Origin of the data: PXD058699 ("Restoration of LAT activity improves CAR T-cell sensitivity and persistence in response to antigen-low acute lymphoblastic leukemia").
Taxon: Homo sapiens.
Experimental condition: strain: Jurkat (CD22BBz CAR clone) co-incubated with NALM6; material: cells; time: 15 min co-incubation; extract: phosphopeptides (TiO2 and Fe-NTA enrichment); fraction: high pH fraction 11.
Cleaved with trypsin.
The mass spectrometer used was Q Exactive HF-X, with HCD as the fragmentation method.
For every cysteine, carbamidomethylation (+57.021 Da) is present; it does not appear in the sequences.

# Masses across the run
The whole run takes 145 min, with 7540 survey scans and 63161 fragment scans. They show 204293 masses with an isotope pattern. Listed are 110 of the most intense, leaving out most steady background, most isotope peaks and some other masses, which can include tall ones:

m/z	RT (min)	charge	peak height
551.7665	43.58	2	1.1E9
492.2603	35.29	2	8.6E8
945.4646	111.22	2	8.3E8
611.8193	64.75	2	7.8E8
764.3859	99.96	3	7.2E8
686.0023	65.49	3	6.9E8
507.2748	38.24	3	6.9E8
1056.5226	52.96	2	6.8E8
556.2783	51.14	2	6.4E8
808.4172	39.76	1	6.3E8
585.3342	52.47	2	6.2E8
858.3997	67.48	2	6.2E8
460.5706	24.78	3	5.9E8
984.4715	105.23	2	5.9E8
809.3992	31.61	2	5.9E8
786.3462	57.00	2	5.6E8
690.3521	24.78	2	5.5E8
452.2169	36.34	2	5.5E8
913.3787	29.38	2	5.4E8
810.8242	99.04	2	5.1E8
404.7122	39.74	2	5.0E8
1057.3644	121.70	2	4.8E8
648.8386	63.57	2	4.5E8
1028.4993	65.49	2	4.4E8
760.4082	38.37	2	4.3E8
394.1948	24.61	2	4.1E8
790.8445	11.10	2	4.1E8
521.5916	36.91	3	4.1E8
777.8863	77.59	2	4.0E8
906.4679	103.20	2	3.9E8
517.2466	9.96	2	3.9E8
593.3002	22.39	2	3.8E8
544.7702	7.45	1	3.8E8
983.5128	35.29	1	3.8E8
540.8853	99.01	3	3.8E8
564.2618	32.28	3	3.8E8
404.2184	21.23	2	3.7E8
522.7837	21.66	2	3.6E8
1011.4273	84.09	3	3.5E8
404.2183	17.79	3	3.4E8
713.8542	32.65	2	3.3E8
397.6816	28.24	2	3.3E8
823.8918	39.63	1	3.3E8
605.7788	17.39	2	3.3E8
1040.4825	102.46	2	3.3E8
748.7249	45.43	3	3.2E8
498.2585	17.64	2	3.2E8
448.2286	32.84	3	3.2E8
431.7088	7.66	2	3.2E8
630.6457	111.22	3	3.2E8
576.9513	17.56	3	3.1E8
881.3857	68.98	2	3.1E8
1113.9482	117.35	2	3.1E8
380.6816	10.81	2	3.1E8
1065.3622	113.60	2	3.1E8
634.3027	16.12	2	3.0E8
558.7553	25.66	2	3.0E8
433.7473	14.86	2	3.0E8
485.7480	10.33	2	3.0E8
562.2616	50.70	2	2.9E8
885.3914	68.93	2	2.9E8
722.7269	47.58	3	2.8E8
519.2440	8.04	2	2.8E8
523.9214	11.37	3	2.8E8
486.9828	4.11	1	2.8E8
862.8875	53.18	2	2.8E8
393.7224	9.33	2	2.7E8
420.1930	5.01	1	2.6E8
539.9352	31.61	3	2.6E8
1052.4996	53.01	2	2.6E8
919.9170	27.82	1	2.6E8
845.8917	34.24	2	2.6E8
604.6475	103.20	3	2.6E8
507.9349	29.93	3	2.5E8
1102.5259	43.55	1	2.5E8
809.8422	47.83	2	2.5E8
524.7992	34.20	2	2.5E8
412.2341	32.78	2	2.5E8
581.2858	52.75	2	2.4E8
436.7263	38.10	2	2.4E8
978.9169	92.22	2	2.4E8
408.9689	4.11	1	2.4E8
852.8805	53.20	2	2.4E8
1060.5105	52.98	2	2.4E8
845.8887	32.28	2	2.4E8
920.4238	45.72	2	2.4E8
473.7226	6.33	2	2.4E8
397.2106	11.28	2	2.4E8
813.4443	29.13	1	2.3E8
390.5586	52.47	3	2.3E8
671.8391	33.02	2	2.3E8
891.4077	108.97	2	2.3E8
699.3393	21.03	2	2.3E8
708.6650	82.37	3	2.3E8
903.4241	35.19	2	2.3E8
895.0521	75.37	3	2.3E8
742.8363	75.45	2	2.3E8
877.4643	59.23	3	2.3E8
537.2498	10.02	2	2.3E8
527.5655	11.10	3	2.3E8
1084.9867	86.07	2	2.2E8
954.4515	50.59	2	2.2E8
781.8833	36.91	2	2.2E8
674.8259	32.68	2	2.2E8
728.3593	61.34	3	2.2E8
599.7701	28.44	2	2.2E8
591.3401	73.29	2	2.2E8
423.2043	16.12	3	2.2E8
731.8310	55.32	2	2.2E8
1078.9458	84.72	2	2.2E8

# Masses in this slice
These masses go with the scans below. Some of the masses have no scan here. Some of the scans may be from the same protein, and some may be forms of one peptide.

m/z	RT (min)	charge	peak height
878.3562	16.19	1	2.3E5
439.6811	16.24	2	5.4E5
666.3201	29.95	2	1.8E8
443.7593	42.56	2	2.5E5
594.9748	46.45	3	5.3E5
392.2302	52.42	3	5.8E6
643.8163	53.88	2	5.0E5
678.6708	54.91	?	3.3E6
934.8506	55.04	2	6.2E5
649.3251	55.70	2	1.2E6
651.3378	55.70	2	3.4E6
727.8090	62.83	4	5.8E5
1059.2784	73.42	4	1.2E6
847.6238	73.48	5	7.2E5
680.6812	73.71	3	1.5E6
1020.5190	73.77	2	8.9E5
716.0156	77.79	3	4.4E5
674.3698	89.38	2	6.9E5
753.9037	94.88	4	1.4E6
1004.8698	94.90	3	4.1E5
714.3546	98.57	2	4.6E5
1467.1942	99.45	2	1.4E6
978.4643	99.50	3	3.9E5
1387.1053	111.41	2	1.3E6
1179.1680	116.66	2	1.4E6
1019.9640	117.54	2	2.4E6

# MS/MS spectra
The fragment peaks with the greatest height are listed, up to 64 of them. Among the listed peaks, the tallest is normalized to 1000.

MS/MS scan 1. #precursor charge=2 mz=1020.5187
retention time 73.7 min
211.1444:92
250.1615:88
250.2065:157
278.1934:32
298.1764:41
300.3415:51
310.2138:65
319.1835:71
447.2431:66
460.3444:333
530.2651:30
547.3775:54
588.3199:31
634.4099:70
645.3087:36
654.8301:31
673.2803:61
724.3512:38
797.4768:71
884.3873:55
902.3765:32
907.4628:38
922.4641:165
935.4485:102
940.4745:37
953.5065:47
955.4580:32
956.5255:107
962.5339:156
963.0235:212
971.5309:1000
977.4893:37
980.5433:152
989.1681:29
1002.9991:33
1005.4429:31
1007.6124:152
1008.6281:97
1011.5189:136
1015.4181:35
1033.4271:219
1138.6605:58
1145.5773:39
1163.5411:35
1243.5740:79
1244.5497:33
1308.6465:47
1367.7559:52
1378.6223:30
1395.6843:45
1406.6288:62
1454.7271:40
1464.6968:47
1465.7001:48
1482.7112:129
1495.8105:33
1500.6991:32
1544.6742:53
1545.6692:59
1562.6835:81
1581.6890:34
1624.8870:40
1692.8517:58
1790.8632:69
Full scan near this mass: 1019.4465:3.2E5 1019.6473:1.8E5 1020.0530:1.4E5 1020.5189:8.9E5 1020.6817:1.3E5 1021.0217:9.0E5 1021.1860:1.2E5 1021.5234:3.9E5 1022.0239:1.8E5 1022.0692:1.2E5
Peak labels:
* 250.2065 = y2 +VK(+4.03)
* 460.3444 = y4 +PI
* 547.3775 = y5 +S
* 634.4099 = y6 +S
* 797.4768 = y7 +Y
* 1007.6124 = y9 +PL
* 1138.6605 = y10 +M
* 1367.7559 = y12 +TQ
* 1495.8105 = y14 +GA
* 1790.8632 = y16 +S(+79.97)Q
* 250.1615 = b2 +R(+6.02)S
* 673.2803 = b6
* 902.3765 = b8 +TQ
* 1033.4271 = b9 +M
* 1243.5740 = b11 +PL
* 1406.6288 = b12 +Y
* 319.1835 = b3-98
* 447.2431 = b4-98
* 884.3873 = b8-18
* 935.4485 = b9-98
* 1015.4181 = b9-18
* 1145.5773 = b11-98
* 1308.6465 = b12-98
* 654.8301 = b12-98^2+
* 1395.6843 = b13-98
* 1482.7112 = b14-98
* 1562.6835 = b14-18
* 1692.8517 = b16-98
* 971.5309 = precursor-98^2+
* 1011.5189 = precursor-18^2+
* 211.1444 = PL internal
* 298.1764 = SPI internal
* 310.2138 = PIV internal
Sequence: R(+6.02)SS(+79.97)QGATQMPLYSSPIVK(+4.03) - 85%; alternatively R(+6.02)S(+79.97)SQGATQMPLYSSPIVK(+4.03) - 10%
The doubt is over which residue is modified.
Source protein: Hormone-sensitive lipase (LIPE, Q05469)

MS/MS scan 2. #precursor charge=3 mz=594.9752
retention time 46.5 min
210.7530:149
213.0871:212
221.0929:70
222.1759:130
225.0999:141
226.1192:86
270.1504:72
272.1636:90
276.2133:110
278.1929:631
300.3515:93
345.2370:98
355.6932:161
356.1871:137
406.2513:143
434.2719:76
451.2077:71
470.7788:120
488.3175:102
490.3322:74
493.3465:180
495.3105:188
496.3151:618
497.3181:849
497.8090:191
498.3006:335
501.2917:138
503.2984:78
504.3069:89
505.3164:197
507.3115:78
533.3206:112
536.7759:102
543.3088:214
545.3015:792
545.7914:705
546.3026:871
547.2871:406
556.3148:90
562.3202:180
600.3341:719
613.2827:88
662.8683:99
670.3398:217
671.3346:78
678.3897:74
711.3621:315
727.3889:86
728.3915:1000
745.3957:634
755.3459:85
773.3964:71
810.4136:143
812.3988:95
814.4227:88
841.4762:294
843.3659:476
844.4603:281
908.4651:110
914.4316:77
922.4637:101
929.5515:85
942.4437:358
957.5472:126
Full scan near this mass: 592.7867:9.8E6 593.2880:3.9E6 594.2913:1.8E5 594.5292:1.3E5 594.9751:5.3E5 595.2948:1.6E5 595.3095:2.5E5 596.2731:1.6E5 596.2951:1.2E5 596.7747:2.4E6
Peak labels:
* 278.1929 = y2 +PR(+6.02)
* 406.2513 = y3 +Q
* 543.3088 = y4 +H
* 272.1636 = y4^2+
* 600.3341 = y5 +G
* 728.3915 = y6 +Q
* 841.4762 = y7 +I
* 470.7788 = y8^2+ +V
* 276.2133 = b2 +R(+6.02)L
* 843.3659 = b7
* 942.4437 = b8 +V
* 711.3621 = y6-17
* 356.1871 = y6-17^2+
* 345.2370 = b3-18
* 533.3206 = b5-98
* 613.2827 = b5-18
* 745.3957 = b7-98
* 844.4603 = b8-98
* 957.5472 = b9-98
* 562.3202 = precursor-98^3+
* 213.0871 = PD internal
* 226.1192 = QP internal
* 451.2077 = QGHQ internal
Sequence: R(+6.02)LSTS(+79.97)PDVIQGHQPR(+6.02) - 45%; alternatively R(+6.02)LS(+79.97)TSPDVIQGHQPR(+6.02) - 35%; alternatively R(+6.02)LST(+79.97)SPDVIQGHQPR(+6.02) - 15%
The doubt is over which residue is modified.
Source protein: Ubiquitin-conjugating enzyme E2 J1 (UBE2J1, Q9Y385)

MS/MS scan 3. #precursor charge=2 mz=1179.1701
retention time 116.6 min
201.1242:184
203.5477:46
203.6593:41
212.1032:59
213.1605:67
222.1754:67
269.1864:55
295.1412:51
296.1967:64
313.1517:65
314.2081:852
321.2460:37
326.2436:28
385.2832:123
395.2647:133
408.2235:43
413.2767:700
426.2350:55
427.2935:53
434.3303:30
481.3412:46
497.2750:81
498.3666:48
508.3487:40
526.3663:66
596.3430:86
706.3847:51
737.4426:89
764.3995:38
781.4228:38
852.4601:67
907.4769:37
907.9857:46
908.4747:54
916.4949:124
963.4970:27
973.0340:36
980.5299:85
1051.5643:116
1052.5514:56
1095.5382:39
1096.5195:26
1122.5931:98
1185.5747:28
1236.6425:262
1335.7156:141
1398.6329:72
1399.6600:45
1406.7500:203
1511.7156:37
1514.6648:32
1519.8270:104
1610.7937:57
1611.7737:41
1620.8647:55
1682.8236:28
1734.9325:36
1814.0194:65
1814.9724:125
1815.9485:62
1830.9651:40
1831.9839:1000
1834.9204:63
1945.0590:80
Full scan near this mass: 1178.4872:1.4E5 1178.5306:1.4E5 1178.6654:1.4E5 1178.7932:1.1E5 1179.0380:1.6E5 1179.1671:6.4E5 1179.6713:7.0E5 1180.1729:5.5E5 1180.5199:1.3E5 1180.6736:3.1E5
Peak labels:
* 222.1754 = y2 +AK(+4.03)
* 321.2460 = y3 +V
* 434.3303 = y4 +L
* 852.4601 = y8
* 980.5299 = y9 +Q
* 1051.5643 = y10 +A
* 1122.5931 = y11 +A
* 1236.6425 = y12 +N
* 1335.7156 = y13 +V
* 1406.7500 = y14 +A
* 1519.8270 = y15 +L
* 1734.9325 = y17 +NT
* 1831.9839 = y18 +P
* 916.4949 = y18^2+
* 1945.0590 = y19 +I
* 973.0340 = y19^2+
* 201.1242 = b2 +SL
* 314.2081 = b3 +L
* 413.2767 = b4 +V
* 526.3663 = b5 +I
* 963.4970 = y9-17
* 1814.9724 = y18-17
* 907.4769 = y18-18^2+
* 907.9857 = y18-17^2+
* 296.1967 = b3-18
* 395.2647 = b4-18
* 508.3487 = b5-18
* 385.2832 = a4
* 498.3666 = a5
* 212.1032 = PN internal
* 213.1605 = LV internal
* 295.1412 = PNT-18 internal
* 313.1517 = PNT internal
* 326.2436 = LLV internal
* 426.2350 = IPNT internal
* 497.2750 = PNTLA internal
* 596.3430 = PNTLAV internal
Sequence: SLLVIPNTLAVNAAQDSTDLVAK(+4.03) - 99%
Source protein: T-complex protein 1 subunit alpha (TCP1, P17987)

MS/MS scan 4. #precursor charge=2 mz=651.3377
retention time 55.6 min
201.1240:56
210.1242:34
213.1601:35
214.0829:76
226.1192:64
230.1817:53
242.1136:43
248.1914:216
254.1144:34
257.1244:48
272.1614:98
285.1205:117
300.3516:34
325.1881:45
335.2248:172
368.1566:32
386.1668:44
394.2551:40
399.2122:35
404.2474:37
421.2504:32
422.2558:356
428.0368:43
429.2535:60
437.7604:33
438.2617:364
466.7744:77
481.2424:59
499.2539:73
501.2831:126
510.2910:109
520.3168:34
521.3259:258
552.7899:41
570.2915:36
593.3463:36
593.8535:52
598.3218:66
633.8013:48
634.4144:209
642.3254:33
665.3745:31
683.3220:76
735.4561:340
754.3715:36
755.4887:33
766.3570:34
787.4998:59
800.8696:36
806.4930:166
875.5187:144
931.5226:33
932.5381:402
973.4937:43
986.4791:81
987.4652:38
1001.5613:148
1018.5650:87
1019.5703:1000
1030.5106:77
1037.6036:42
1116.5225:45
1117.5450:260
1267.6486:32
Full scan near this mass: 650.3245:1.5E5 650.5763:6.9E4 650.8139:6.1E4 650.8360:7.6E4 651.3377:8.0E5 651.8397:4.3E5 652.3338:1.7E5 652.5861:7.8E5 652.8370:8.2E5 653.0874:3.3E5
Peak labels:
* 248.1914 = y2 +PK(+4.03)
* 335.2248 = y3 +S
* 422.2558 = y4 +S
* 521.3259 = y5 +V
* 634.4144 = y6 +L
* 735.4561 = y7 +T
* 806.4930 = y8 +A
* 973.4937 = y9 +S(+79.97)
* 1030.5106 = y10 +G
* 1117.5450 = y11 +S
* 272.1614 = b3 +ALS
* 230.1817 = y2-18
* 404.2474 = y4-18
* 875.5187 = y9-98
* 438.2617 = y9-98^2+
* 932.5381 = y10-98
* 466.7744 = y10-98^2+
* 1019.5703 = y11-98
* 510.2910 = y11-98^2+
* 570.2915 = b7-98
* 642.3254 = precursor-18^2+
* 201.1240 = LS internal
* 213.1601 = LV internal
Sequence: ALSGS(+79.97)ATLVSSPK(+4.03) - 99%
Source protein: Transmembrane and coiled-coil domains protein 2 (TMCC2, O75069)

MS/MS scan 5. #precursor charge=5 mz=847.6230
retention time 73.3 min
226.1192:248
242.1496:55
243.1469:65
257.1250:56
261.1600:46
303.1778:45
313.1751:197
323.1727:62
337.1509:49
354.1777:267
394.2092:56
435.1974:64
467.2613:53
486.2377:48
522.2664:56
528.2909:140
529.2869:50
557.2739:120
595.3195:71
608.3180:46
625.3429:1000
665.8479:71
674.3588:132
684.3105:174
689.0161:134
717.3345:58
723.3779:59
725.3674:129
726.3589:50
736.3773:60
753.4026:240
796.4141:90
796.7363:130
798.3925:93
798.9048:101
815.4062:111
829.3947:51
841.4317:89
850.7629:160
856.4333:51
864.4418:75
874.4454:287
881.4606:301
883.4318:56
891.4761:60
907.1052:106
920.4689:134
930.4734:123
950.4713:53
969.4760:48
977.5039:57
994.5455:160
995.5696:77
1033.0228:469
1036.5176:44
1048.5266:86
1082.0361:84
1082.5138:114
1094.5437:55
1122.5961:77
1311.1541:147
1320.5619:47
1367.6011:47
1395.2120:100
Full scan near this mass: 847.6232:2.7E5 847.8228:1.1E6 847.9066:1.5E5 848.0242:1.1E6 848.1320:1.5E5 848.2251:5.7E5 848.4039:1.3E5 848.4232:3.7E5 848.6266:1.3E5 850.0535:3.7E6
Peak labels:
* 303.1778 = y2 +QR
* 528.2909 = y4 +PQ
* 625.3429 = y5 +P
* 313.1751 = y5^2+
* 753.4026 = y6 +Q
* 881.4606 = y7 +Q
* 994.5455 = y8 +L
* 1122.5961 = y9 +Q
* 674.3588 = y11^2+ +PQ
* 907.1052 = b23^3+
* 608.3180 = y5-17
* 736.3773 = y6-17
* 864.4418 = y7-17
* 665.8479 = y11-17^2+
* 435.1974 = b4-98
* 856.4333 = b15-98^2+
* 920.4689 = b16-98^2+
* 1033.0228 = b18-98^2+
* 1311.1541 = b23-98^2+
* 1395.2120 = b25-98^2+
* 226.1192 = QP internal
* 242.1496 = LQ internal
* 257.1250 = QQ internal
* 323.1727 = PQP internal
* 354.1777 = QPQ internal
* 394.2092 = PAPQ internal
* 467.2613 = PLQQ internal
* 486.2377 = PPQY internal
* 522.2664 = PAPQQ internal
* 557.2739 = PPQYA internal
* 595.3195 = PQQLQ internal
* 723.3779 = PQQLQQ internal
Sequence: LS(+79.97)DHPPTLPLQQHQHQPQPPQYAPAPQQLQQPPQQR - 65%; alternatively LSDHPPT(+79.97)LPLQQHQHQPQPPQYAPAPQQLQQPPQQR - 25%
The doubt is over which residue is modified.
Source protein: GRB2-related adapter protein 2 (GRAP2, O75791)

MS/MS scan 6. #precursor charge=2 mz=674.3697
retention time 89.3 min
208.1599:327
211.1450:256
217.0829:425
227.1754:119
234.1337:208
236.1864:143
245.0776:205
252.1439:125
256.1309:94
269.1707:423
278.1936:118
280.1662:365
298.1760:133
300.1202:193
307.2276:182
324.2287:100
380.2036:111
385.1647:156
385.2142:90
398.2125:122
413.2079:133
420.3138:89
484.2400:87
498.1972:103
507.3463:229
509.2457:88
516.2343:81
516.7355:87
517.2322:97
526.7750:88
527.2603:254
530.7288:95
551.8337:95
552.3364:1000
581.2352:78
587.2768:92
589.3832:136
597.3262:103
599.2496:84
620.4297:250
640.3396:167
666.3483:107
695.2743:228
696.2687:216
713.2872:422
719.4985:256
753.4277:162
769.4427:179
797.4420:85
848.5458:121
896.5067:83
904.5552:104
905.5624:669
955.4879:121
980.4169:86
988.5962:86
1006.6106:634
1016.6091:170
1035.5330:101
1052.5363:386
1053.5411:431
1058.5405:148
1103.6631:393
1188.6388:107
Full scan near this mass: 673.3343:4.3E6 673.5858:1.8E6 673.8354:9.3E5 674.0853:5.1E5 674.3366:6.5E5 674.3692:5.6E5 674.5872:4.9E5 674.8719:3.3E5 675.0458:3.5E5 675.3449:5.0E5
Peak labels:
* 208.1599 = y2 +GK(+4.03)
* 307.2276 = y3 +V
* 420.3138 = y4 +L
* 507.3463 = y5 +S
* 620.4297 = y6 +L
* 719.4985 = y7 +V
* 848.5458 = y8 +E
* 905.5624 = y9 +G
* 1006.6106 = y10 +T
* 1103.6631 = y11 +P
* 552.3364 = y11^2+
* 245.0776 = b2 +DE
* 988.5962 = y10-18
* 217.0829 = a2
* 256.1309 = PTG internal
* 484.2400 = PTGEV internal
* 597.3262 = PTGEVL internal
Sequence: DEPTGEVLSLVGK(+4.03) - 99%
Source protein: U5 small nuclear ribonucleoprotein 200 kDa helicase (SNRNP200, O75643)

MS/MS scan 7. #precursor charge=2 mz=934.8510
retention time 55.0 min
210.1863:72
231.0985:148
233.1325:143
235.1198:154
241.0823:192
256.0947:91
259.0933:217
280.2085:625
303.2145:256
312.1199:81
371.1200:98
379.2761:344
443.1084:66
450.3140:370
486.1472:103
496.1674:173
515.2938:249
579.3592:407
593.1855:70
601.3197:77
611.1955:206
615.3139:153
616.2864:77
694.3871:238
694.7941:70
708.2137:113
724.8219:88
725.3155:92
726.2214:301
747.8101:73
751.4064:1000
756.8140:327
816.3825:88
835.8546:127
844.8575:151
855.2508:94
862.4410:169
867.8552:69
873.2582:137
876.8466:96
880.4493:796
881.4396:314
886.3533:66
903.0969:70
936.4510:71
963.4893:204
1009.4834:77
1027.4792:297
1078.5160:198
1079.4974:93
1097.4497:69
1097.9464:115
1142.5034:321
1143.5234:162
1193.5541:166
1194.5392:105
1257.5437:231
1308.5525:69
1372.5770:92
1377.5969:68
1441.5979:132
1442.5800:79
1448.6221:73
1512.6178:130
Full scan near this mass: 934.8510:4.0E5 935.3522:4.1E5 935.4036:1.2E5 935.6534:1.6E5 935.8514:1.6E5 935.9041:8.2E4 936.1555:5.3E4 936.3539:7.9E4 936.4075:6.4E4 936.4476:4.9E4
Peak labels:
* 280.2085 = y2 +VR(+6.02)
* 379.2761 = y3 +V
* 450.3140 = y4 +A
* 579.3592 = y5 +E
* 694.3871 = y6 +D
* 751.4064 = y7 +G
* 880.4493 = y8 +E
* 1027.4792 = y9 +M(+15.99)
* 1142.5034 = y10 +D
* 1257.5437 = y11 +D
* 1372.5770 = y12 +D
* 259.0933 = b2 +EE
* 862.4410 = y8-18
* 963.4893 = y9-64
* 1009.4834 = y9-18
* 1078.5160 = y10-64
* 1441.5979 = y13-98
* 1512.6178 = y14-98
* 756.8140 = y14-98^2+
* 241.0823 = b2-18
* 312.1199 = b3-18
* 231.0985 = a2
Sequence: EEAS(+79.97)DDDM(+15.99)EGDEAVVR(+6.02) - 99%
Source protein: U5 small nuclear ribonucleoprotein 200 kDa helicase (SNRNP200, O75643)

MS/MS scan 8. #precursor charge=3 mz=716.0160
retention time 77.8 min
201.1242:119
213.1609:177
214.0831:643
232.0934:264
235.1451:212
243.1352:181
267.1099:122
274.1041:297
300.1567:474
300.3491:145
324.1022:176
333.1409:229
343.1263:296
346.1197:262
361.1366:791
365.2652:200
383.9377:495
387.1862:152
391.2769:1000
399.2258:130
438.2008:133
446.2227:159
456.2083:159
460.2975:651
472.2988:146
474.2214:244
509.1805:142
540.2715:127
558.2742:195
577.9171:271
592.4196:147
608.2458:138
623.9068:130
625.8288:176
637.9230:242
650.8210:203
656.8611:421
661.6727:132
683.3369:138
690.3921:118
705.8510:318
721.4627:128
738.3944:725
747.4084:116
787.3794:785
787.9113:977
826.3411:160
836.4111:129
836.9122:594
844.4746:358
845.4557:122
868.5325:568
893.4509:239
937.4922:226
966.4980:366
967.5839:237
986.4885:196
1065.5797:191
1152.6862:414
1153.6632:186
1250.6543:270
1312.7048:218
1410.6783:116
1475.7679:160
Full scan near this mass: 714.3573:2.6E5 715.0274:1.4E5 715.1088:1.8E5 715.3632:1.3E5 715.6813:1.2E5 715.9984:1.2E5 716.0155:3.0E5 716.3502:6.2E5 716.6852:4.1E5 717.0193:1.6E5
Peak labels:
* 391.2769 = y3 +PLR(+6.02)
* 558.2742 = y4 +S(+79.97)
* 690.3921 = y5 +K(+4.03)
* 966.4980 = y7 +FE
* 1065.5797 = y8 +V
* 1250.6543 = y10 +GQ
* 625.8288 = y10^2+
* 1410.6783 = y11 +C
* 705.8510 = y11^2+
* 787.3794 = y12^2+ +Y
* 836.9122 = y13^2+ +V
* 893.4509 = y14^2+ +I
* 986.4885 = y16^2+ +GE
* 232.0934 = b3 +SSG
* 361.1366 = b4 +E
* 474.2214 = b5 +I
* 460.2975 = y4-98
* 540.2715 = y4-18
* 592.4196 = y5-98
* 721.4627 = y6-98
* 868.5325 = y7-98
* 967.5839 = y8-98
* 1152.6862 = y10-98
* 1312.7048 = y11-98
* 656.8611 = y11-98^2+
* 1475.7679 = y12-98
* 738.3944 = y12-98^2+
* 844.4746 = y14-98^2+
* 937.4922 = y16-98^2+
* 214.0831 = b3-18
* 343.1263 = b4-18
* 456.2083 = b5-18
* 333.1409 = a4
* 446.2227 = a5
* 213.1609 = IV internal
* 243.1352 = EI internal
* 274.1041 = SGE internal
* 300.1567 = GEI internal
* 324.1022 = YC internal
* 346.1197 = CGQ internal
* 387.1862 = SGEI internal
* 399.2258 = GEIV internal
* 509.1805 = YCGQ internal
Sequence: SSGEIVYCGQVFEK(+4.03)S(+79.97)PLR(+6.02) - 99%
Source protein: Large ribosomal subunit protein eL20 (RPL18A, Q02543)

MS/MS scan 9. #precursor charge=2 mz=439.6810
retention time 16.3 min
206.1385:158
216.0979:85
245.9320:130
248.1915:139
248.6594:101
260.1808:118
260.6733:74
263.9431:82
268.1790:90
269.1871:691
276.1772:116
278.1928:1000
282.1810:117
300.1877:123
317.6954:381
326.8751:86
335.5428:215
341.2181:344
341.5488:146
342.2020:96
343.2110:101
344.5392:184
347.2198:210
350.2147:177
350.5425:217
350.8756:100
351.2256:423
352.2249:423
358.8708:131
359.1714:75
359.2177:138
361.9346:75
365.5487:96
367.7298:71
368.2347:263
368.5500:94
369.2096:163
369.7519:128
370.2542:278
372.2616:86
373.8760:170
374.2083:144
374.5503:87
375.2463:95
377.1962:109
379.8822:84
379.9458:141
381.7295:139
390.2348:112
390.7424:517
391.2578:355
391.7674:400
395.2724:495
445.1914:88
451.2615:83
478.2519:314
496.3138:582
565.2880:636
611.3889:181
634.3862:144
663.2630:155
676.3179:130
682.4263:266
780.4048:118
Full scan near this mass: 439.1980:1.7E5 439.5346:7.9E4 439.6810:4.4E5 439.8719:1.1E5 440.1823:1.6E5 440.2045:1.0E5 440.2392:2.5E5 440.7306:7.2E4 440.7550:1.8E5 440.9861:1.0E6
Peak labels:
* 278.1928 = y2 +PR(+6.02)
* 445.1914 = y3 +S(+79.97)
* 663.2630 = y5 +SM
* 216.0979 = b2 +NT
* 260.1808 = y2-18
* 347.2198 = y3-98
* 478.2519 = y4-98
* 565.2880 = y5-98
Sequence: NTSMS(+79.97)PR(+6.02) - 99%
Source protein: Ubiquitin-conjugating enzyme E2 J1 (UBE2J1, Q9Y385)

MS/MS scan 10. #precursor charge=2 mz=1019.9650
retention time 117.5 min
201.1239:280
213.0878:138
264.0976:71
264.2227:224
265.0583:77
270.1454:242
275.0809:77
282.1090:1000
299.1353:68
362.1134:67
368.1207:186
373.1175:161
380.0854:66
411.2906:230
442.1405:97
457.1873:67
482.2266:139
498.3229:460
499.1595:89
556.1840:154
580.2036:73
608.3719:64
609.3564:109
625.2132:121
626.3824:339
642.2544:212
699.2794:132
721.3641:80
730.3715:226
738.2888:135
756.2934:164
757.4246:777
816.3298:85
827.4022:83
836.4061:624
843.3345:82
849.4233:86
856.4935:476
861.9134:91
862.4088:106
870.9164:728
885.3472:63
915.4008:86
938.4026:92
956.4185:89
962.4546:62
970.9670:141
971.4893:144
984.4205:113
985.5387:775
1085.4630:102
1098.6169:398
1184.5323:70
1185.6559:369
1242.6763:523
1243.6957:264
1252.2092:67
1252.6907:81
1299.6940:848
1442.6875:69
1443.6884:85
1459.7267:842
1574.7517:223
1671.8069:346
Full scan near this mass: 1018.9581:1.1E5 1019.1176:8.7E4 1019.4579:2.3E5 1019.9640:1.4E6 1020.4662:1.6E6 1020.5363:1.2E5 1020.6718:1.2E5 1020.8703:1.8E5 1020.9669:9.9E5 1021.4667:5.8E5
Peak labels:
* 264.2227 = y2 +LK(+4.03)
* 411.2906 = y3 +F
* 498.3229 = y4 +S
* 626.3824 = y5 +Q
* 757.4246 = y6 +M
* 856.4935 = y7 +V
* 985.5387 = y8 +E
* 1098.6169 = y9 +I
* 1185.6559 = y10 +S
* 1242.6763 = y11 +G
* 1299.6940 = y12 +G
* 1459.7267 = y13 +C
* 730.3715 = y13^2+
* 1574.7517 = y14 +D
* 1671.8069 = y15 +P
* 836.4061 = y15^2+
* 201.1239 = b2 +SL
* 368.1207 = b3 +S(+79.97)
* 580.2036 = b5 +PD
* 608.3719 = y5-18
* 609.3564 = y5-17
* 1442.6875 = y13-17
* 721.3641 = y13-18^2+
* 827.4022 = y15-18^2+
* 870.9164 = y16-98^2+
* 270.1454 = b3-98
* 482.2266 = b5-98
* 642.2544 = b6-98
* 699.2794 = b7-98
* 756.2934 = b8-98
* 843.3345 = b9-98
* 956.4185 = b10-98
* 1085.4630 = b11-98
* 1184.5323 = b12-98
* 970.9670 = precursor-98^2+
* 213.0878 = PD internal
* 265.0583 = S(+79.97)P internal
* 275.0809 = CGG internal
* 362.1134 = CGGS internal
* 373.1175 = PDC internal
* 380.0854 = S(+79.97)PD internal
* 1443.6884 = y13-17 isotope
Sequence: SLS(+79.97)PDCGGSIEVMQSFLK(+4.03) - 99%
Source protein: WD repeat-containing protein 36 (WDR36, Q8NI36)

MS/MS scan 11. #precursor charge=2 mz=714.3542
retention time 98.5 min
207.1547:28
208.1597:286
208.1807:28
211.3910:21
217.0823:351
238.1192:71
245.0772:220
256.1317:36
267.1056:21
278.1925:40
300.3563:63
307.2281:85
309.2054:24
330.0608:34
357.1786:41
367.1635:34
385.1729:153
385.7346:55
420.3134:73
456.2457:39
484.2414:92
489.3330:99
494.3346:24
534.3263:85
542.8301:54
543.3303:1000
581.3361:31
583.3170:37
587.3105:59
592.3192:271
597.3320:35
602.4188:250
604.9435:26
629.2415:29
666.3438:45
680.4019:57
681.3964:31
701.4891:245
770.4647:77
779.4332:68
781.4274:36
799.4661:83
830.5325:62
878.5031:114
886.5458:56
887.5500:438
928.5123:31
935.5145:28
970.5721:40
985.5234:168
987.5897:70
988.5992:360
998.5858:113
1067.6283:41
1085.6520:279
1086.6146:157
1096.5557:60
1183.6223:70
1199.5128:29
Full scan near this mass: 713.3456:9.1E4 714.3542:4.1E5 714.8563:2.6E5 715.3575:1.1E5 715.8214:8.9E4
Relative to scan 6, the neutral mass is about 79.97 Da heavier. The peaks in common include that scan's b2, y2, y3 and y4. Shifted by that mass: scan 6's y5 to 587.3105, y7 to 799.4661, y8 to 928.5123, y9 to 985.5234, y11 to 1183.6223.
Peak labels:
* 208.1597 = y2 +GK(+4.03)
* 307.2281 = y3 +V
* 420.3134 = y4 +L
* 587.3105 = y5 +S(+79.97)
* 799.4661 = y7 +VL
* 928.5123 = y8 +E
* 985.5234 = y9 +G
* 1183.6223 = y11 +PT
* 592.3192 = y11^2+
* 245.0772 = b2 +DE
* 629.2415 = b6
* 489.3330 = y5-98
* 602.4188 = y6-98
* 701.4891 = y7-98
* 830.5325 = y8-98
* 456.2457 = y8-17^2+
* 887.5500 = y9-98
* 988.5992 = y10-98
* 1085.6520 = y11-98
* 543.3303 = y11-98^2+
* 583.3170 = y11-18^2+
* 217.0823 = a2
* 238.1192 = PTG-18 internal
* 256.1317 = PTG internal
* 385.1729 = EPTG internal
* 484.2414 = PTGEV internal
Sequence: DEPTGEVLS(+79.97)LVGK(+4.03) - 99%
Source protein: U5 small nuclear ribonucleoprotein 200 kDa helicase (SNRNP200, O75643)

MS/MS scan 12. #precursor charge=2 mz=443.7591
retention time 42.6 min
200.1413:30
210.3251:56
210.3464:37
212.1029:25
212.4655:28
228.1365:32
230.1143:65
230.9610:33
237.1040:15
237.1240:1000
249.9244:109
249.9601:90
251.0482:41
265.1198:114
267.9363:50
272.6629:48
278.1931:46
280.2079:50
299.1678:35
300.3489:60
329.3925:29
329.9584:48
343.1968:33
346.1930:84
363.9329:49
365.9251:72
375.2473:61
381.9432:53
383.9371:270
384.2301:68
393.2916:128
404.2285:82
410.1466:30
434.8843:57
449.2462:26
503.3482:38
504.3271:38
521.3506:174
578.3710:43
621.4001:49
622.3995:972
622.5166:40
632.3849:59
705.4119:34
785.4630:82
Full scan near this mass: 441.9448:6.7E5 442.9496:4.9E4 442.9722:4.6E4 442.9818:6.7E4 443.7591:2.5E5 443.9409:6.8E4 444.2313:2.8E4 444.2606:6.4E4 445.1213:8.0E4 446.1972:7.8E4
Peak labels:
* 280.2079 = y2 +VR(+6.02)
* 393.2916 = y3 +L
* 521.3506 = y4 +Q
* 622.3995 = y5 +T
* 785.4630 = y6 +Y
* 265.1198 = b2 +TY
* 504.3271 = y4-17
* 384.2301 = y6-18^2+
* 237.1240 = a2
* 212.1029 = TQ-18 internal
* 230.1143 = TQ internal
* 343.1968 = TQL internal
Sequence: TYTQLVR(+6.02) - 99%
Source protein: U5 small nuclear ribonucleoprotein 200 kDa helicase (SNRNP200, O75643)

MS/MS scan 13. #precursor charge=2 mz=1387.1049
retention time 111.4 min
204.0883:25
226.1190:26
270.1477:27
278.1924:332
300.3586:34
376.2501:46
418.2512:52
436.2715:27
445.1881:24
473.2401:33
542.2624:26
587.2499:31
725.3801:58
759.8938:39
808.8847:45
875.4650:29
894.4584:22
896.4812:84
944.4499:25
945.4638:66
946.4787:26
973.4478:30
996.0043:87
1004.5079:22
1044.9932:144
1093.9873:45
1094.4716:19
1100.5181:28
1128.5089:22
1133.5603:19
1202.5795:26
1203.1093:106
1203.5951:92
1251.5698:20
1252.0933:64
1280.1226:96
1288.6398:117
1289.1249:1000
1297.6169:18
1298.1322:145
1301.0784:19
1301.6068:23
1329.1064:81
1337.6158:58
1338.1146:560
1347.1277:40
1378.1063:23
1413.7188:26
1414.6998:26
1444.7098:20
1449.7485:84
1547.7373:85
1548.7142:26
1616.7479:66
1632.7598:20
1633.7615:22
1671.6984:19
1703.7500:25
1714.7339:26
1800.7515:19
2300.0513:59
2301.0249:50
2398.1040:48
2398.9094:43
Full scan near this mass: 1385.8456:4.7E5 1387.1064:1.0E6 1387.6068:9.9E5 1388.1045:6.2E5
Peak labels: none made
Sequence: no peptide assigned

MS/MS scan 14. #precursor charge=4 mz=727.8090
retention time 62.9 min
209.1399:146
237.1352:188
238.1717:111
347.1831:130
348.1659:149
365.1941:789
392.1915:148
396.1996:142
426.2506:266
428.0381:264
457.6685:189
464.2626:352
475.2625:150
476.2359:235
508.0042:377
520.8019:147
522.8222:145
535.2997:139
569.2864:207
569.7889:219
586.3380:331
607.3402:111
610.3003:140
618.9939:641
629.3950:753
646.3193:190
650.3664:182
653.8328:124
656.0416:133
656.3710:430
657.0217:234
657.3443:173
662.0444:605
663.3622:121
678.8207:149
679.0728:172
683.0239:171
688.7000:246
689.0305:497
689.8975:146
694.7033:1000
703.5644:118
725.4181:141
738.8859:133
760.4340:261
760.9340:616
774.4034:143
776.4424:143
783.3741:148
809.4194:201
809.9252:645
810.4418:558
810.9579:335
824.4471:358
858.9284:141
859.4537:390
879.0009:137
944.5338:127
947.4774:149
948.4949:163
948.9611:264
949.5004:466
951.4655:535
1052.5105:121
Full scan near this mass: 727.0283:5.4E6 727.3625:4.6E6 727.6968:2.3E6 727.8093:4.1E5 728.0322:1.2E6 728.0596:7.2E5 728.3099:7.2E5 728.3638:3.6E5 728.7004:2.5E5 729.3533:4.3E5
Peak labels:
* 646.3193 = y5
* 783.3741 = y6 +H
* 392.1915 = y6^2+
* 951.4655 = y8 +PA
* 476.2359 = y8^2+
* 1052.5105 = y9 +T
* 948.9611 = y17^2+
* 457.6685 = b7-98^2+
Sequence: RTS(+79.97)S(+79.97)PRS(+79.97)PPSSSEIFTPAHEENVR - 30%; alternatively RT(+79.97)SS(+79.97)PRS(+79.97)PPSSSEIFTPAHEENVR - 10%; alternatively RT(+79.97)S(+79.97)SPRS(+79.97)PPSSSEIFTPAHEENVR - 5%
The doubt is over which residue is modified.
Source protein: Mapk-regulated corepressor-interacting protein 1 (MCRIP1, C9JLW8), if the peptide is right

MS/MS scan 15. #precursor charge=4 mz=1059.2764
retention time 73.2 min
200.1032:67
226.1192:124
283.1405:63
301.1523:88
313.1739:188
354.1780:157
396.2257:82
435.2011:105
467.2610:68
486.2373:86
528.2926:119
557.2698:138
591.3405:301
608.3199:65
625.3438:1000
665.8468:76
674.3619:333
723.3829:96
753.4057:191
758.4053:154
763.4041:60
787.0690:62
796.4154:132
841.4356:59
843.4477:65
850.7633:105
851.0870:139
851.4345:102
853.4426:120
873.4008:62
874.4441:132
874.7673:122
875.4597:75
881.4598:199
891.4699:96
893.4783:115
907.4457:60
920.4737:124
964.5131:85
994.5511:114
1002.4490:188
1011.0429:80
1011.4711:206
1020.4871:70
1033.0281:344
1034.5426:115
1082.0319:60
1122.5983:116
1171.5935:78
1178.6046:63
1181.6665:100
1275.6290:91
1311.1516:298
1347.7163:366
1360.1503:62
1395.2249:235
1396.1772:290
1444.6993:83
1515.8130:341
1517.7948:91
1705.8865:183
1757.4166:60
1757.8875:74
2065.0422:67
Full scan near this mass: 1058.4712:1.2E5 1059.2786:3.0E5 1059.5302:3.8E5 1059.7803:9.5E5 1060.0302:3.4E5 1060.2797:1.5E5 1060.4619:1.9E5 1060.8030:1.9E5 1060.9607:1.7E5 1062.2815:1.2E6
Peak labels:
* 528.2926 = y4
* 625.3438 = y5 +P
* 313.1739 = y5^2+
* 753.4057 = y6 +Q
* 881.4598 = y7 +Q
* 994.5511 = y8 +L
* 1122.5983 = y9 +Q
* 1347.7163 = y11 +PQ
* 674.3619 = y11^2+
* 1515.8130 = y13 +PA
* 758.4053 = y13^2+
* 875.4597 = y15^2+ +YA
* 1360.1503 = b23^2+
* 608.3199 = y5-17
* 665.8468 = y11-17^2+
* 435.2011 = b4-98
* 843.4477 = b8-98
* 920.4737 = b16-98^2+
* 2065.0422 = b18-98
* 1033.0281 = b18-98^2+
* 1275.6290 = b22-98^2+
* 1311.1516 = b23-98^2+
* 1395.2249 = b25-98^2+
* 226.1192 = QP internal
* 354.1780 = QPQ internal
* 467.2610 = PLQQ internal
* 486.2373 = PPQY internal
* 557.2698 = PPQYA internal
* 723.3829 = PQQLQQ internal
Sequence: LS(+79.97)DHPPTLPLQQHQHQPQPPQYAPAPQQLQQPPQQR - 70%; alternatively LSDHPPT(+79.97)LPLQQHQHQPQPPQYAPAPQQLQQPPQQR - 20%
The doubt is over which residue is modified.
Source protein: GRB2-related adapter protein 2 (GRAP2, O75791)

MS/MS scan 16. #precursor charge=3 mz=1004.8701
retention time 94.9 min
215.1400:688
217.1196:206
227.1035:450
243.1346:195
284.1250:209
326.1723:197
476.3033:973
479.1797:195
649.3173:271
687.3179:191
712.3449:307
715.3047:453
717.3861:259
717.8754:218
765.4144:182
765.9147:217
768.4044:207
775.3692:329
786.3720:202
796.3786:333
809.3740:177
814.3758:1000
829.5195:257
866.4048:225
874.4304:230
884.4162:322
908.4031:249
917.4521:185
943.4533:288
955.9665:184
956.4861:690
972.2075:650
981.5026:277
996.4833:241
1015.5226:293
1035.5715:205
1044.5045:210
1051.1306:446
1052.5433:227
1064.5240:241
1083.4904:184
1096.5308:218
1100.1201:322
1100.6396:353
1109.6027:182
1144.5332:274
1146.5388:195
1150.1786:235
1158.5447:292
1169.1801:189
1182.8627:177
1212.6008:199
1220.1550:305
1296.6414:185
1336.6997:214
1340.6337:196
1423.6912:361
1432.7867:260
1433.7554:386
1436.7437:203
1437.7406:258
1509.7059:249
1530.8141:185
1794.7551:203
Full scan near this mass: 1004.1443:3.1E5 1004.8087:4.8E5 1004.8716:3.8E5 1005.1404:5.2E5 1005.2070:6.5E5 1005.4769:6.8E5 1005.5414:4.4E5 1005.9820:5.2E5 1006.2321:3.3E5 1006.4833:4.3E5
Peak labels:
* 476.3033 = y4
* 1100.1201 = y19^2+
* 479.1797 = b4
* 715.3047 = b6 +VH
* 814.3758 = b7 +V
* 1212.6008 = b21^2+
* 1051.1306 = y19-98^2+
* 1169.1801 = y21-98^2+
* 1220.1550 = b22-98^2+
* 972.2075 = precursor-98^3+
* 326.1723 = PVE internal
Sequence: GYEEVHVPALK(+4.03)PK(+4.03)PFGS(+79.97)EEQLLPVEK(+4.03) - 60%
Source protein: U5 small nuclear ribonucleoprotein 200 kDa helicase (SNRNP200, O75643), if the peptide is right

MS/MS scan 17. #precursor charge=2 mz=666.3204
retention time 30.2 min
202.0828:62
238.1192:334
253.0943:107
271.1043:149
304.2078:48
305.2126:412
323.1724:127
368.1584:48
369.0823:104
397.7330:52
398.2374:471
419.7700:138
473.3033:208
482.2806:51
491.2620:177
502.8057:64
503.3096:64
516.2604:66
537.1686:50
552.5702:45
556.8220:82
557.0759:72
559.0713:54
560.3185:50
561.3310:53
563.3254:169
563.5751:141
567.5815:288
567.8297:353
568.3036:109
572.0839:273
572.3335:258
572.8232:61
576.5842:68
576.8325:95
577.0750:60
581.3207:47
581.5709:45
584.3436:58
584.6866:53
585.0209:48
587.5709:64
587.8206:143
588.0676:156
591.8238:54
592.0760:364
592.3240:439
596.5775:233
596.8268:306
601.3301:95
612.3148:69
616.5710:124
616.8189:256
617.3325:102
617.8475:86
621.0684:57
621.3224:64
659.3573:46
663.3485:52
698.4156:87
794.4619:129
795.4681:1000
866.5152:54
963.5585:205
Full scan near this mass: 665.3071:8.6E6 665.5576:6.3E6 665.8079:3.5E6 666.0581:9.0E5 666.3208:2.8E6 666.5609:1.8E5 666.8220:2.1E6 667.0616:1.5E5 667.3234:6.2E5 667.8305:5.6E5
Peak labels: none made
Sequence: none found

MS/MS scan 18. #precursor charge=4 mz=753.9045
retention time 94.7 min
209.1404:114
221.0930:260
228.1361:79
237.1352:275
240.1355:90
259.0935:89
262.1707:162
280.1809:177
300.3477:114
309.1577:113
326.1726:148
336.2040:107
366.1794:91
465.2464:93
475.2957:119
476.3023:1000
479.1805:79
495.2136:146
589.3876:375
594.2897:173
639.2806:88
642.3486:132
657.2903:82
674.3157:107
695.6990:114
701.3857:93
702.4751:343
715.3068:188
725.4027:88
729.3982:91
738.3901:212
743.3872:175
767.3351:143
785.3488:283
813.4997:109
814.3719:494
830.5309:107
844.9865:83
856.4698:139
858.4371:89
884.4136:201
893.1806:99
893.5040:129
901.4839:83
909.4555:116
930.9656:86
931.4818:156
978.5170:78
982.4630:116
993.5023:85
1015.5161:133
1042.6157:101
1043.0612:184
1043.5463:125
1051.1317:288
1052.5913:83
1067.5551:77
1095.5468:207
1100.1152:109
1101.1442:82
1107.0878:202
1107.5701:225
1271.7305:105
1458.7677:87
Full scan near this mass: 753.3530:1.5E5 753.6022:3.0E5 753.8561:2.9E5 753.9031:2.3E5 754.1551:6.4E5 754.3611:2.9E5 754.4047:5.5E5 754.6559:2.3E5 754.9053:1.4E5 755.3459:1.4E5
Peak labels:
* 280.1809 = y2 +EK(+4.03)
* 476.3023 = y4 +PV
* 589.3876 = y5 +L
* 702.4751 = y6 +L
* 830.5309 = y7 +Q
* 1100.1152 = y19^2+
* 221.0930 = b2 +GY
* 479.1805 = b4 +EE
* 715.3068 = b6 +VH
* 814.3719 = b7 +V
* 982.4630 = b9 +PA
* 1095.5468 = b10 +L
* 262.1707 = y2-18
* 813.4997 = y7-17
* 1458.7677 = y13-98
* 1051.1317 = y19-98^2+
* 1043.0612 = b19-98^2+
* 1107.0878 = b20-98^2+
* 1067.5551 = a10
* 209.1404 = VH-28 internal
* 237.1352 = VH internal
* 259.0935 = EE internal
* 326.1726 = PVE internal
* 336.2040 = VHV internal
* 366.1794 = EVH internal
* 465.2464 = EVHV internal
Sequence: GYEEVHVPALK(+4.03)PK(+4.03)PFGS(+79.97)EEQLLPVEK(+4.03) - 99%
Source protein: U5 small nuclear ribonucleoprotein 200 kDa helicase (SNRNP200, O75643)

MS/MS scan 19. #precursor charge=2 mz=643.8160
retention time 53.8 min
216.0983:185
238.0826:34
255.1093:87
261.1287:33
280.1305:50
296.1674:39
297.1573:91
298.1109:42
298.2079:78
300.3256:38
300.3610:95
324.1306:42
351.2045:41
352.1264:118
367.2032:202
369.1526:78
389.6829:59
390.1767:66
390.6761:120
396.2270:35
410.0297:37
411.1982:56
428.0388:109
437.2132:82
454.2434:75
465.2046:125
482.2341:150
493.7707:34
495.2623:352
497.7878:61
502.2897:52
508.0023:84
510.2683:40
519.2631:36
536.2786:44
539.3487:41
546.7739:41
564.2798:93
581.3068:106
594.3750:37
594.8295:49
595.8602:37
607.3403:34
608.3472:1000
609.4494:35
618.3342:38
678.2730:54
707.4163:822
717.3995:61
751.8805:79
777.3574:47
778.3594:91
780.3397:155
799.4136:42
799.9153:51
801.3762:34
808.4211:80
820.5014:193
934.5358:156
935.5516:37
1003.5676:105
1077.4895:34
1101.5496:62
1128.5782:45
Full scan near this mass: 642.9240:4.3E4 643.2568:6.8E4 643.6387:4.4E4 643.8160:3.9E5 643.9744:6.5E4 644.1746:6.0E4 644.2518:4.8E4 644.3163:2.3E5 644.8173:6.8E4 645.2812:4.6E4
Peak labels:
* 296.1674 = y2 +DR(+6.02)
* 367.2032 = y3 +A
* 495.2623 = y4 +Q
* 608.3472 = y5 +L
* 707.4163 = y6 +V
* 820.5014 = y7 +L
* 934.5358 = y8 +N
* 1101.5496 = y9 +S(+79.97)
* 1003.5676 = y9-98
* 502.2897 = y9-98^2+
* 255.1093 = b3-98
* 369.1526 = b4-98
* 482.2341 = b5-98
* 581.3068 = b6-98
* 594.8295 = precursor-98^2+
Sequence: ANS(+79.97)NLVLQADR(+6.02) - 99%
Source protein: U5 small nuclear ribonucleoprotein 200 kDa helicase (SNRNP200, O75643)

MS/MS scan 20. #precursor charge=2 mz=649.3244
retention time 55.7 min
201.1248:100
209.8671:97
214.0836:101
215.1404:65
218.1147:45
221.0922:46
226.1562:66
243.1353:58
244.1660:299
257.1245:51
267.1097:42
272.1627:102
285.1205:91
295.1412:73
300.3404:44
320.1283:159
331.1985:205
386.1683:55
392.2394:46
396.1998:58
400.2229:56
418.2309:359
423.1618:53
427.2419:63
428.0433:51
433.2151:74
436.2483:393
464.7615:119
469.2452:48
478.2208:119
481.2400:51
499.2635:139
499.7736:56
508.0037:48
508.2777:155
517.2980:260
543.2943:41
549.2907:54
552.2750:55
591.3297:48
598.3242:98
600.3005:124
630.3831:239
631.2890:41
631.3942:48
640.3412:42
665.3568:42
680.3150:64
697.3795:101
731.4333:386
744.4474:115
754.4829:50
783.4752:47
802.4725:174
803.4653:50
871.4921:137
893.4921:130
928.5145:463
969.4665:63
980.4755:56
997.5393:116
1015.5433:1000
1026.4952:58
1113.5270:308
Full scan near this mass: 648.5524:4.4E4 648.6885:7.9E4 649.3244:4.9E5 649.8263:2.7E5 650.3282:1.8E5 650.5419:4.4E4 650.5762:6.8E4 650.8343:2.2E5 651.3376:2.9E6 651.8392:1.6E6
Compared with scan 4, the neutral mass is about 4.03 Da lighter. Recurring here: that scan's b3. Shifted by that mass: scan 4's y2 to 244.1660, y3 to 331.1985, y4 to 418.2309, y5 to 517.2980, y6 to 630.3831.
Peak labels:
* 244.1660 = y2 +PK
* 331.1985 = y3 +S
* 418.2309 = y4 +S
* 517.2980 = y5 +V
* 630.3831 = y6 +L
* 731.4333 = y7 +T
* 802.4725 = y8 +A
* 969.4665 = y9 +S(+79.97)
* 1026.4952 = y10 +G
* 1113.5270 = y11 +S
* 272.1627 = b3 +ALS
* 226.1562 = y2-18
* 400.2229 = y4-18
* 871.4921 = y9-98
* 436.2483 = y9-98^2+
* 928.5145 = y10-98
* 464.7615 = y10-98^2+
* 1015.5433 = y11-98
* 508.2777 = y11-98^2+
* 469.2452 = b6-98
* 201.1248 = LS internal
* 215.1404 = TL internal
Sequence: ALSGS(+79.97)ATLVSSPK - 99%
Source protein: Transmembrane and coiled-coil domains protein 2 (TMCC2, O75069)

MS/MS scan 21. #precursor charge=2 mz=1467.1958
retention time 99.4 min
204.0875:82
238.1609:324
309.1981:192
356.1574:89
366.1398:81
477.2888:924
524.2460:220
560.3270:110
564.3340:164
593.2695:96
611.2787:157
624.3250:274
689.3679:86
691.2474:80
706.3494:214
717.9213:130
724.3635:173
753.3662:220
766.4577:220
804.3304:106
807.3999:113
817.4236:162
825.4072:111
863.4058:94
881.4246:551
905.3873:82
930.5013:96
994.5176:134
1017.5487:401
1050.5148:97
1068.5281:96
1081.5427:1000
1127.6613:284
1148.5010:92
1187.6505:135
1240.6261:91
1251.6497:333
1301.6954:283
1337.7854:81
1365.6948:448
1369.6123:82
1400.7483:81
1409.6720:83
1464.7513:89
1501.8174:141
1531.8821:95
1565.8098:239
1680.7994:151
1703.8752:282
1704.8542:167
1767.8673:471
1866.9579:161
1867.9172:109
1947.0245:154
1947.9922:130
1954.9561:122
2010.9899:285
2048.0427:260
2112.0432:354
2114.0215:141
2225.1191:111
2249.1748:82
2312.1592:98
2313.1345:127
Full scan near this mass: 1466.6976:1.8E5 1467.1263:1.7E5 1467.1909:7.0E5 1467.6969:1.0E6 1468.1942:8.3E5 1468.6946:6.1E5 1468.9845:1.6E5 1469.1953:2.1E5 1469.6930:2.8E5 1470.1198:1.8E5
Peak labels:
* 238.1609 = y2 +GR(+6.02)
* 309.1981 = y3 +A
* 477.2888 = y5 +PA
* 624.3250 = y6 +M(+15.99)
* 753.3662 = y7 +E
* 881.4246 = y8 +Q
* 994.5176 = y9 +I
* 1081.5427 = y10 +S
* 1251.6497 = y12 +GI
* 1365.6948 = y13 +N
* 1464.7513 = y14 +V
* 1565.8098 = y15 +T
* 1767.8673 = y17 +SD
* 2010.9899 = y20 +GSV
* 2112.0432 = y21 +T
* 2225.1191 = y22 +I
* 2312.1592 = y23 +S
* 1240.6261 = y25^2+ +PA
* 560.3270 = y6-64
* 689.3679 = y7-64
* 817.4236 = y8-64
* 1017.5487 = y10-64
* 1187.6505 = y12-64
* 1301.6954 = y13-64
* 1501.8174 = y15-64
* 1703.8752 = y17-64
* 2048.0427 = y21-64
* 356.1574 = b4-98
* 524.2460 = b6-98
* 611.2787 = b7-98
* 691.2474 = b7-18
* 724.3635 = b8-98
* 804.3304 = b8-18
* 825.4072 = b9-98
* 905.3873 = b9-18
* 1068.5281 = b12-98
* 1148.5010 = b12-18
Sequence: ATNS(+79.97)PASITGSVSDTVNGISIQEM(+15.99)PAAGR(+6.02) - 90%; alternatively AT(+79.97)NSPASITGSVSDTVNGISIQEM(+15.99)PAAGR(+6.02) - 10%
The doubt is over which residue is modified.
Source protein: Chromatin-remodeling ATPase INO80 (INO80, Q9ULG1)

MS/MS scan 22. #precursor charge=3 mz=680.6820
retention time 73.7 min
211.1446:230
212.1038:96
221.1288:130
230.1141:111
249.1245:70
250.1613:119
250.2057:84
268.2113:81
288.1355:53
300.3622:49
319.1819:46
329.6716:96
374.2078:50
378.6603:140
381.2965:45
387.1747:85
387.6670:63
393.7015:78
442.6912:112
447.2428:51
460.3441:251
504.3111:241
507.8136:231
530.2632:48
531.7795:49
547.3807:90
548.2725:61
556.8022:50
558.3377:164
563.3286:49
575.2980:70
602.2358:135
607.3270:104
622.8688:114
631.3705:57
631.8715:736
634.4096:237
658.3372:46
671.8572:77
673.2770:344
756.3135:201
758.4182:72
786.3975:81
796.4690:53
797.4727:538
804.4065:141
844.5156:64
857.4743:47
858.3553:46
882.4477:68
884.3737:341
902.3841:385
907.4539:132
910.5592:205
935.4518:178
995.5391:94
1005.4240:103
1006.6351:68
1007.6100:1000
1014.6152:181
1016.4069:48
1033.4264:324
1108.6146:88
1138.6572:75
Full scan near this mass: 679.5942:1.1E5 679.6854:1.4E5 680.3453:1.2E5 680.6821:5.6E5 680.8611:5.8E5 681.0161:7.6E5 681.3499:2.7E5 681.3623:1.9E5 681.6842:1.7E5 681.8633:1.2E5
Same neutral mass as scan 1, at another charge and at about the same time. The peaks in common include that scan's b9, y2, y4, y5, y6, y7, y9 and y10.
Peak labels:
* 250.2057 = y2 +VK(+4.03)
* 460.3441 = y4 +PI
* 547.3807 = y5 +S
* 634.4096 = y6 +S
* 797.4727 = y7 +Y
* 910.5592 = y8 +L
* 1007.6100 = y9 +P
* 504.3111 = y9^2+
* 1138.6572 = y10 +M
* 250.1613 = b2 +R(+6.02)S
* 602.2358 = b5 +S(+79.97)QG
* 673.2770 = b6 +A
* 387.6670 = b7^2+ +T
* 902.3841 = b8 +Q
* 1033.4264 = b9 +M
* 319.1819 = b3-98
* 447.2428 = b4-98
* 575.2980 = b6-98
* 756.3135 = b7-18
* 378.6603 = b7-18^2+
* 804.4065 = b8-98
* 884.3737 = b8-18
* 442.6912 = b8-18^2+
* 935.4518 = b9-98
* 1016.4069 = b9-17
* 1005.4240 = a9
* 211.1446 = PL internal
* 212.1038 = TQ-18 internal
* 230.1141 = TQ internal
* 374.2078 = PLY internal
* 548.2725 = PLYSS internal
Sequence: R(+6.02)SS(+79.97)QGATQMPLYSSPIVK(+4.03) - 80%; alternatively R(+6.02)S(+79.97)SQGATQMPLYSSPIVK(+4.03) - 20%
The doubt is over which residue is modified.
Source protein: Hormone-sensitive lipase (LIPE, Q05469)

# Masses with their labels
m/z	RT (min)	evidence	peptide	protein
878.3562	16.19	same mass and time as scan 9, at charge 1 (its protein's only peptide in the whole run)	NTSMS(+79.97)PR(+6.02)	UBE2J1 (rests on one peptide)
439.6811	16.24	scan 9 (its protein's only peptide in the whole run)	NTSMS(+79.97)PR(+6.02)	UBE2J1 (rests on one peptide)
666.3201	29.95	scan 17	unknown	-
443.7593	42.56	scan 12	TYTQLVR(+6.02)	SNRNP200
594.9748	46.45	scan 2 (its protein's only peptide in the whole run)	R(+6.02)LSTS(+79.97)PDVIQGHQPR(+6.02) (site uncertain)	UBE2J1 (rests on one peptide)
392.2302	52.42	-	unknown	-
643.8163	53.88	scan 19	ANS(+79.97)NLVLQADR(+6.02)	SNRNP200
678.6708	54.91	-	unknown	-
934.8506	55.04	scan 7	EEAS(+79.97)DDDM(+15.99)EGDEAVVR(+6.02)	SNRNP200
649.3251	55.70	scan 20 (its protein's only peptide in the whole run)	ALSGS(+79.97)ATLVSSPK	TMCC2 (rests on one peptide)
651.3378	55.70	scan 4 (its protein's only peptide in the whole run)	ALSGS(+79.97)ATLVSSPK(+4.03)	TMCC2 (rests on one peptide)
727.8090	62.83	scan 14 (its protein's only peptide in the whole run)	RTS(+79.97)S(+79.97)PRS(+79.97)PPSSSEIFTPAHEENVR (only a guess)	MCRIP1, if the peptide is right (rests on one peptide)
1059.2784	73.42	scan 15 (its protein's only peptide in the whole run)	LS(+79.97)DHPPTLPLQQHQHQPQPPQYAPAPQQLQQPPQQR (site uncertain)	GRAP2 (rests on one peptide)
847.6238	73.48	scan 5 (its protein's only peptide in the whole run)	LS(+79.97)DHPPTLPLQQHQHQPQPPQYAPAPQQLQQPPQQR (site uncertain)	GRAP2 (rests on one peptide)
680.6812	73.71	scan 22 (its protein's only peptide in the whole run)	R(+6.02)SS(+79.97)QGATQMPLYSSPIVK(+4.03) (site uncertain)	LIPE (rests on one peptide)
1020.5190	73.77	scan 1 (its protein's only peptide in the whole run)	R(+6.02)SS(+79.97)QGATQMPLYSSPIVK(+4.03) (site uncertain)	LIPE (rests on one peptide)
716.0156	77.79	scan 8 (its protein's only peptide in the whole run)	SSGEIVYCGQVFEK(+4.03)S(+79.97)PLR(+6.02)	RPL18A (rests on one peptide)
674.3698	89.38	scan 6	DEPTGEVLSLVGK(+4.03)	SNRNP200
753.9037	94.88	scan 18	GYEEVHVPALK(+4.03)PK(+4.03)PFGS(+79.97)EEQLLPVEK(+4.03)	SNRNP200
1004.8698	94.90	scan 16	GYEEVHVPALK(+4.03)PK(+4.03)PFGS(+79.97)EEQLLPVEK(+4.03) (uncertain)	SNRNP200, if the peptide is right
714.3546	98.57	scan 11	DEPTGEVLS(+79.97)LVGK(+4.03)	SNRNP200
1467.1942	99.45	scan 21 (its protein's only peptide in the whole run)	ATNS(+79.97)PASITGSVSDTVNGISIQEM(+15.99)PAAGR(+6.02) (site uncertain)	INO80 (rests on one peptide)
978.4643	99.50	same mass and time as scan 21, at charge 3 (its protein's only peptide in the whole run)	ATNS(+79.97)PASITGSVSDTVNGISIQEM(+15.99)PAAGR(+6.02) (site uncertain)	INO80 (rests on one peptide)
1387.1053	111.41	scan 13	unknown	-
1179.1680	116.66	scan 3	SLLVIPNTLAVNAAQDSTDLVAK(+4.03)	TCP1
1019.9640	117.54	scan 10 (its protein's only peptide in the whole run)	SLS(+79.97)PDCGGSIEVMQSFLK(+4.03)	WDR36 (rests on one peptide)

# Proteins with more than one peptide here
- Scans 2 and 9: 2 peptides of Ubiquitin-conjugating enzyme E2 J1 (UBE2J1, Q9Y385). These scans cover residues 247-253 and 264-278 of its 318 residues.
- Scans 6, 7, 11, 12, 18 and 19: 5 peptides of U5 small nuclear ribonucleoprotein 200 kDa helicase (SNRNP200, O75643). These scans cover residues 15-25, 34-46, 222-237, 441-466 and 604-610 of its 2136 residues. Scan 16 may belong here too.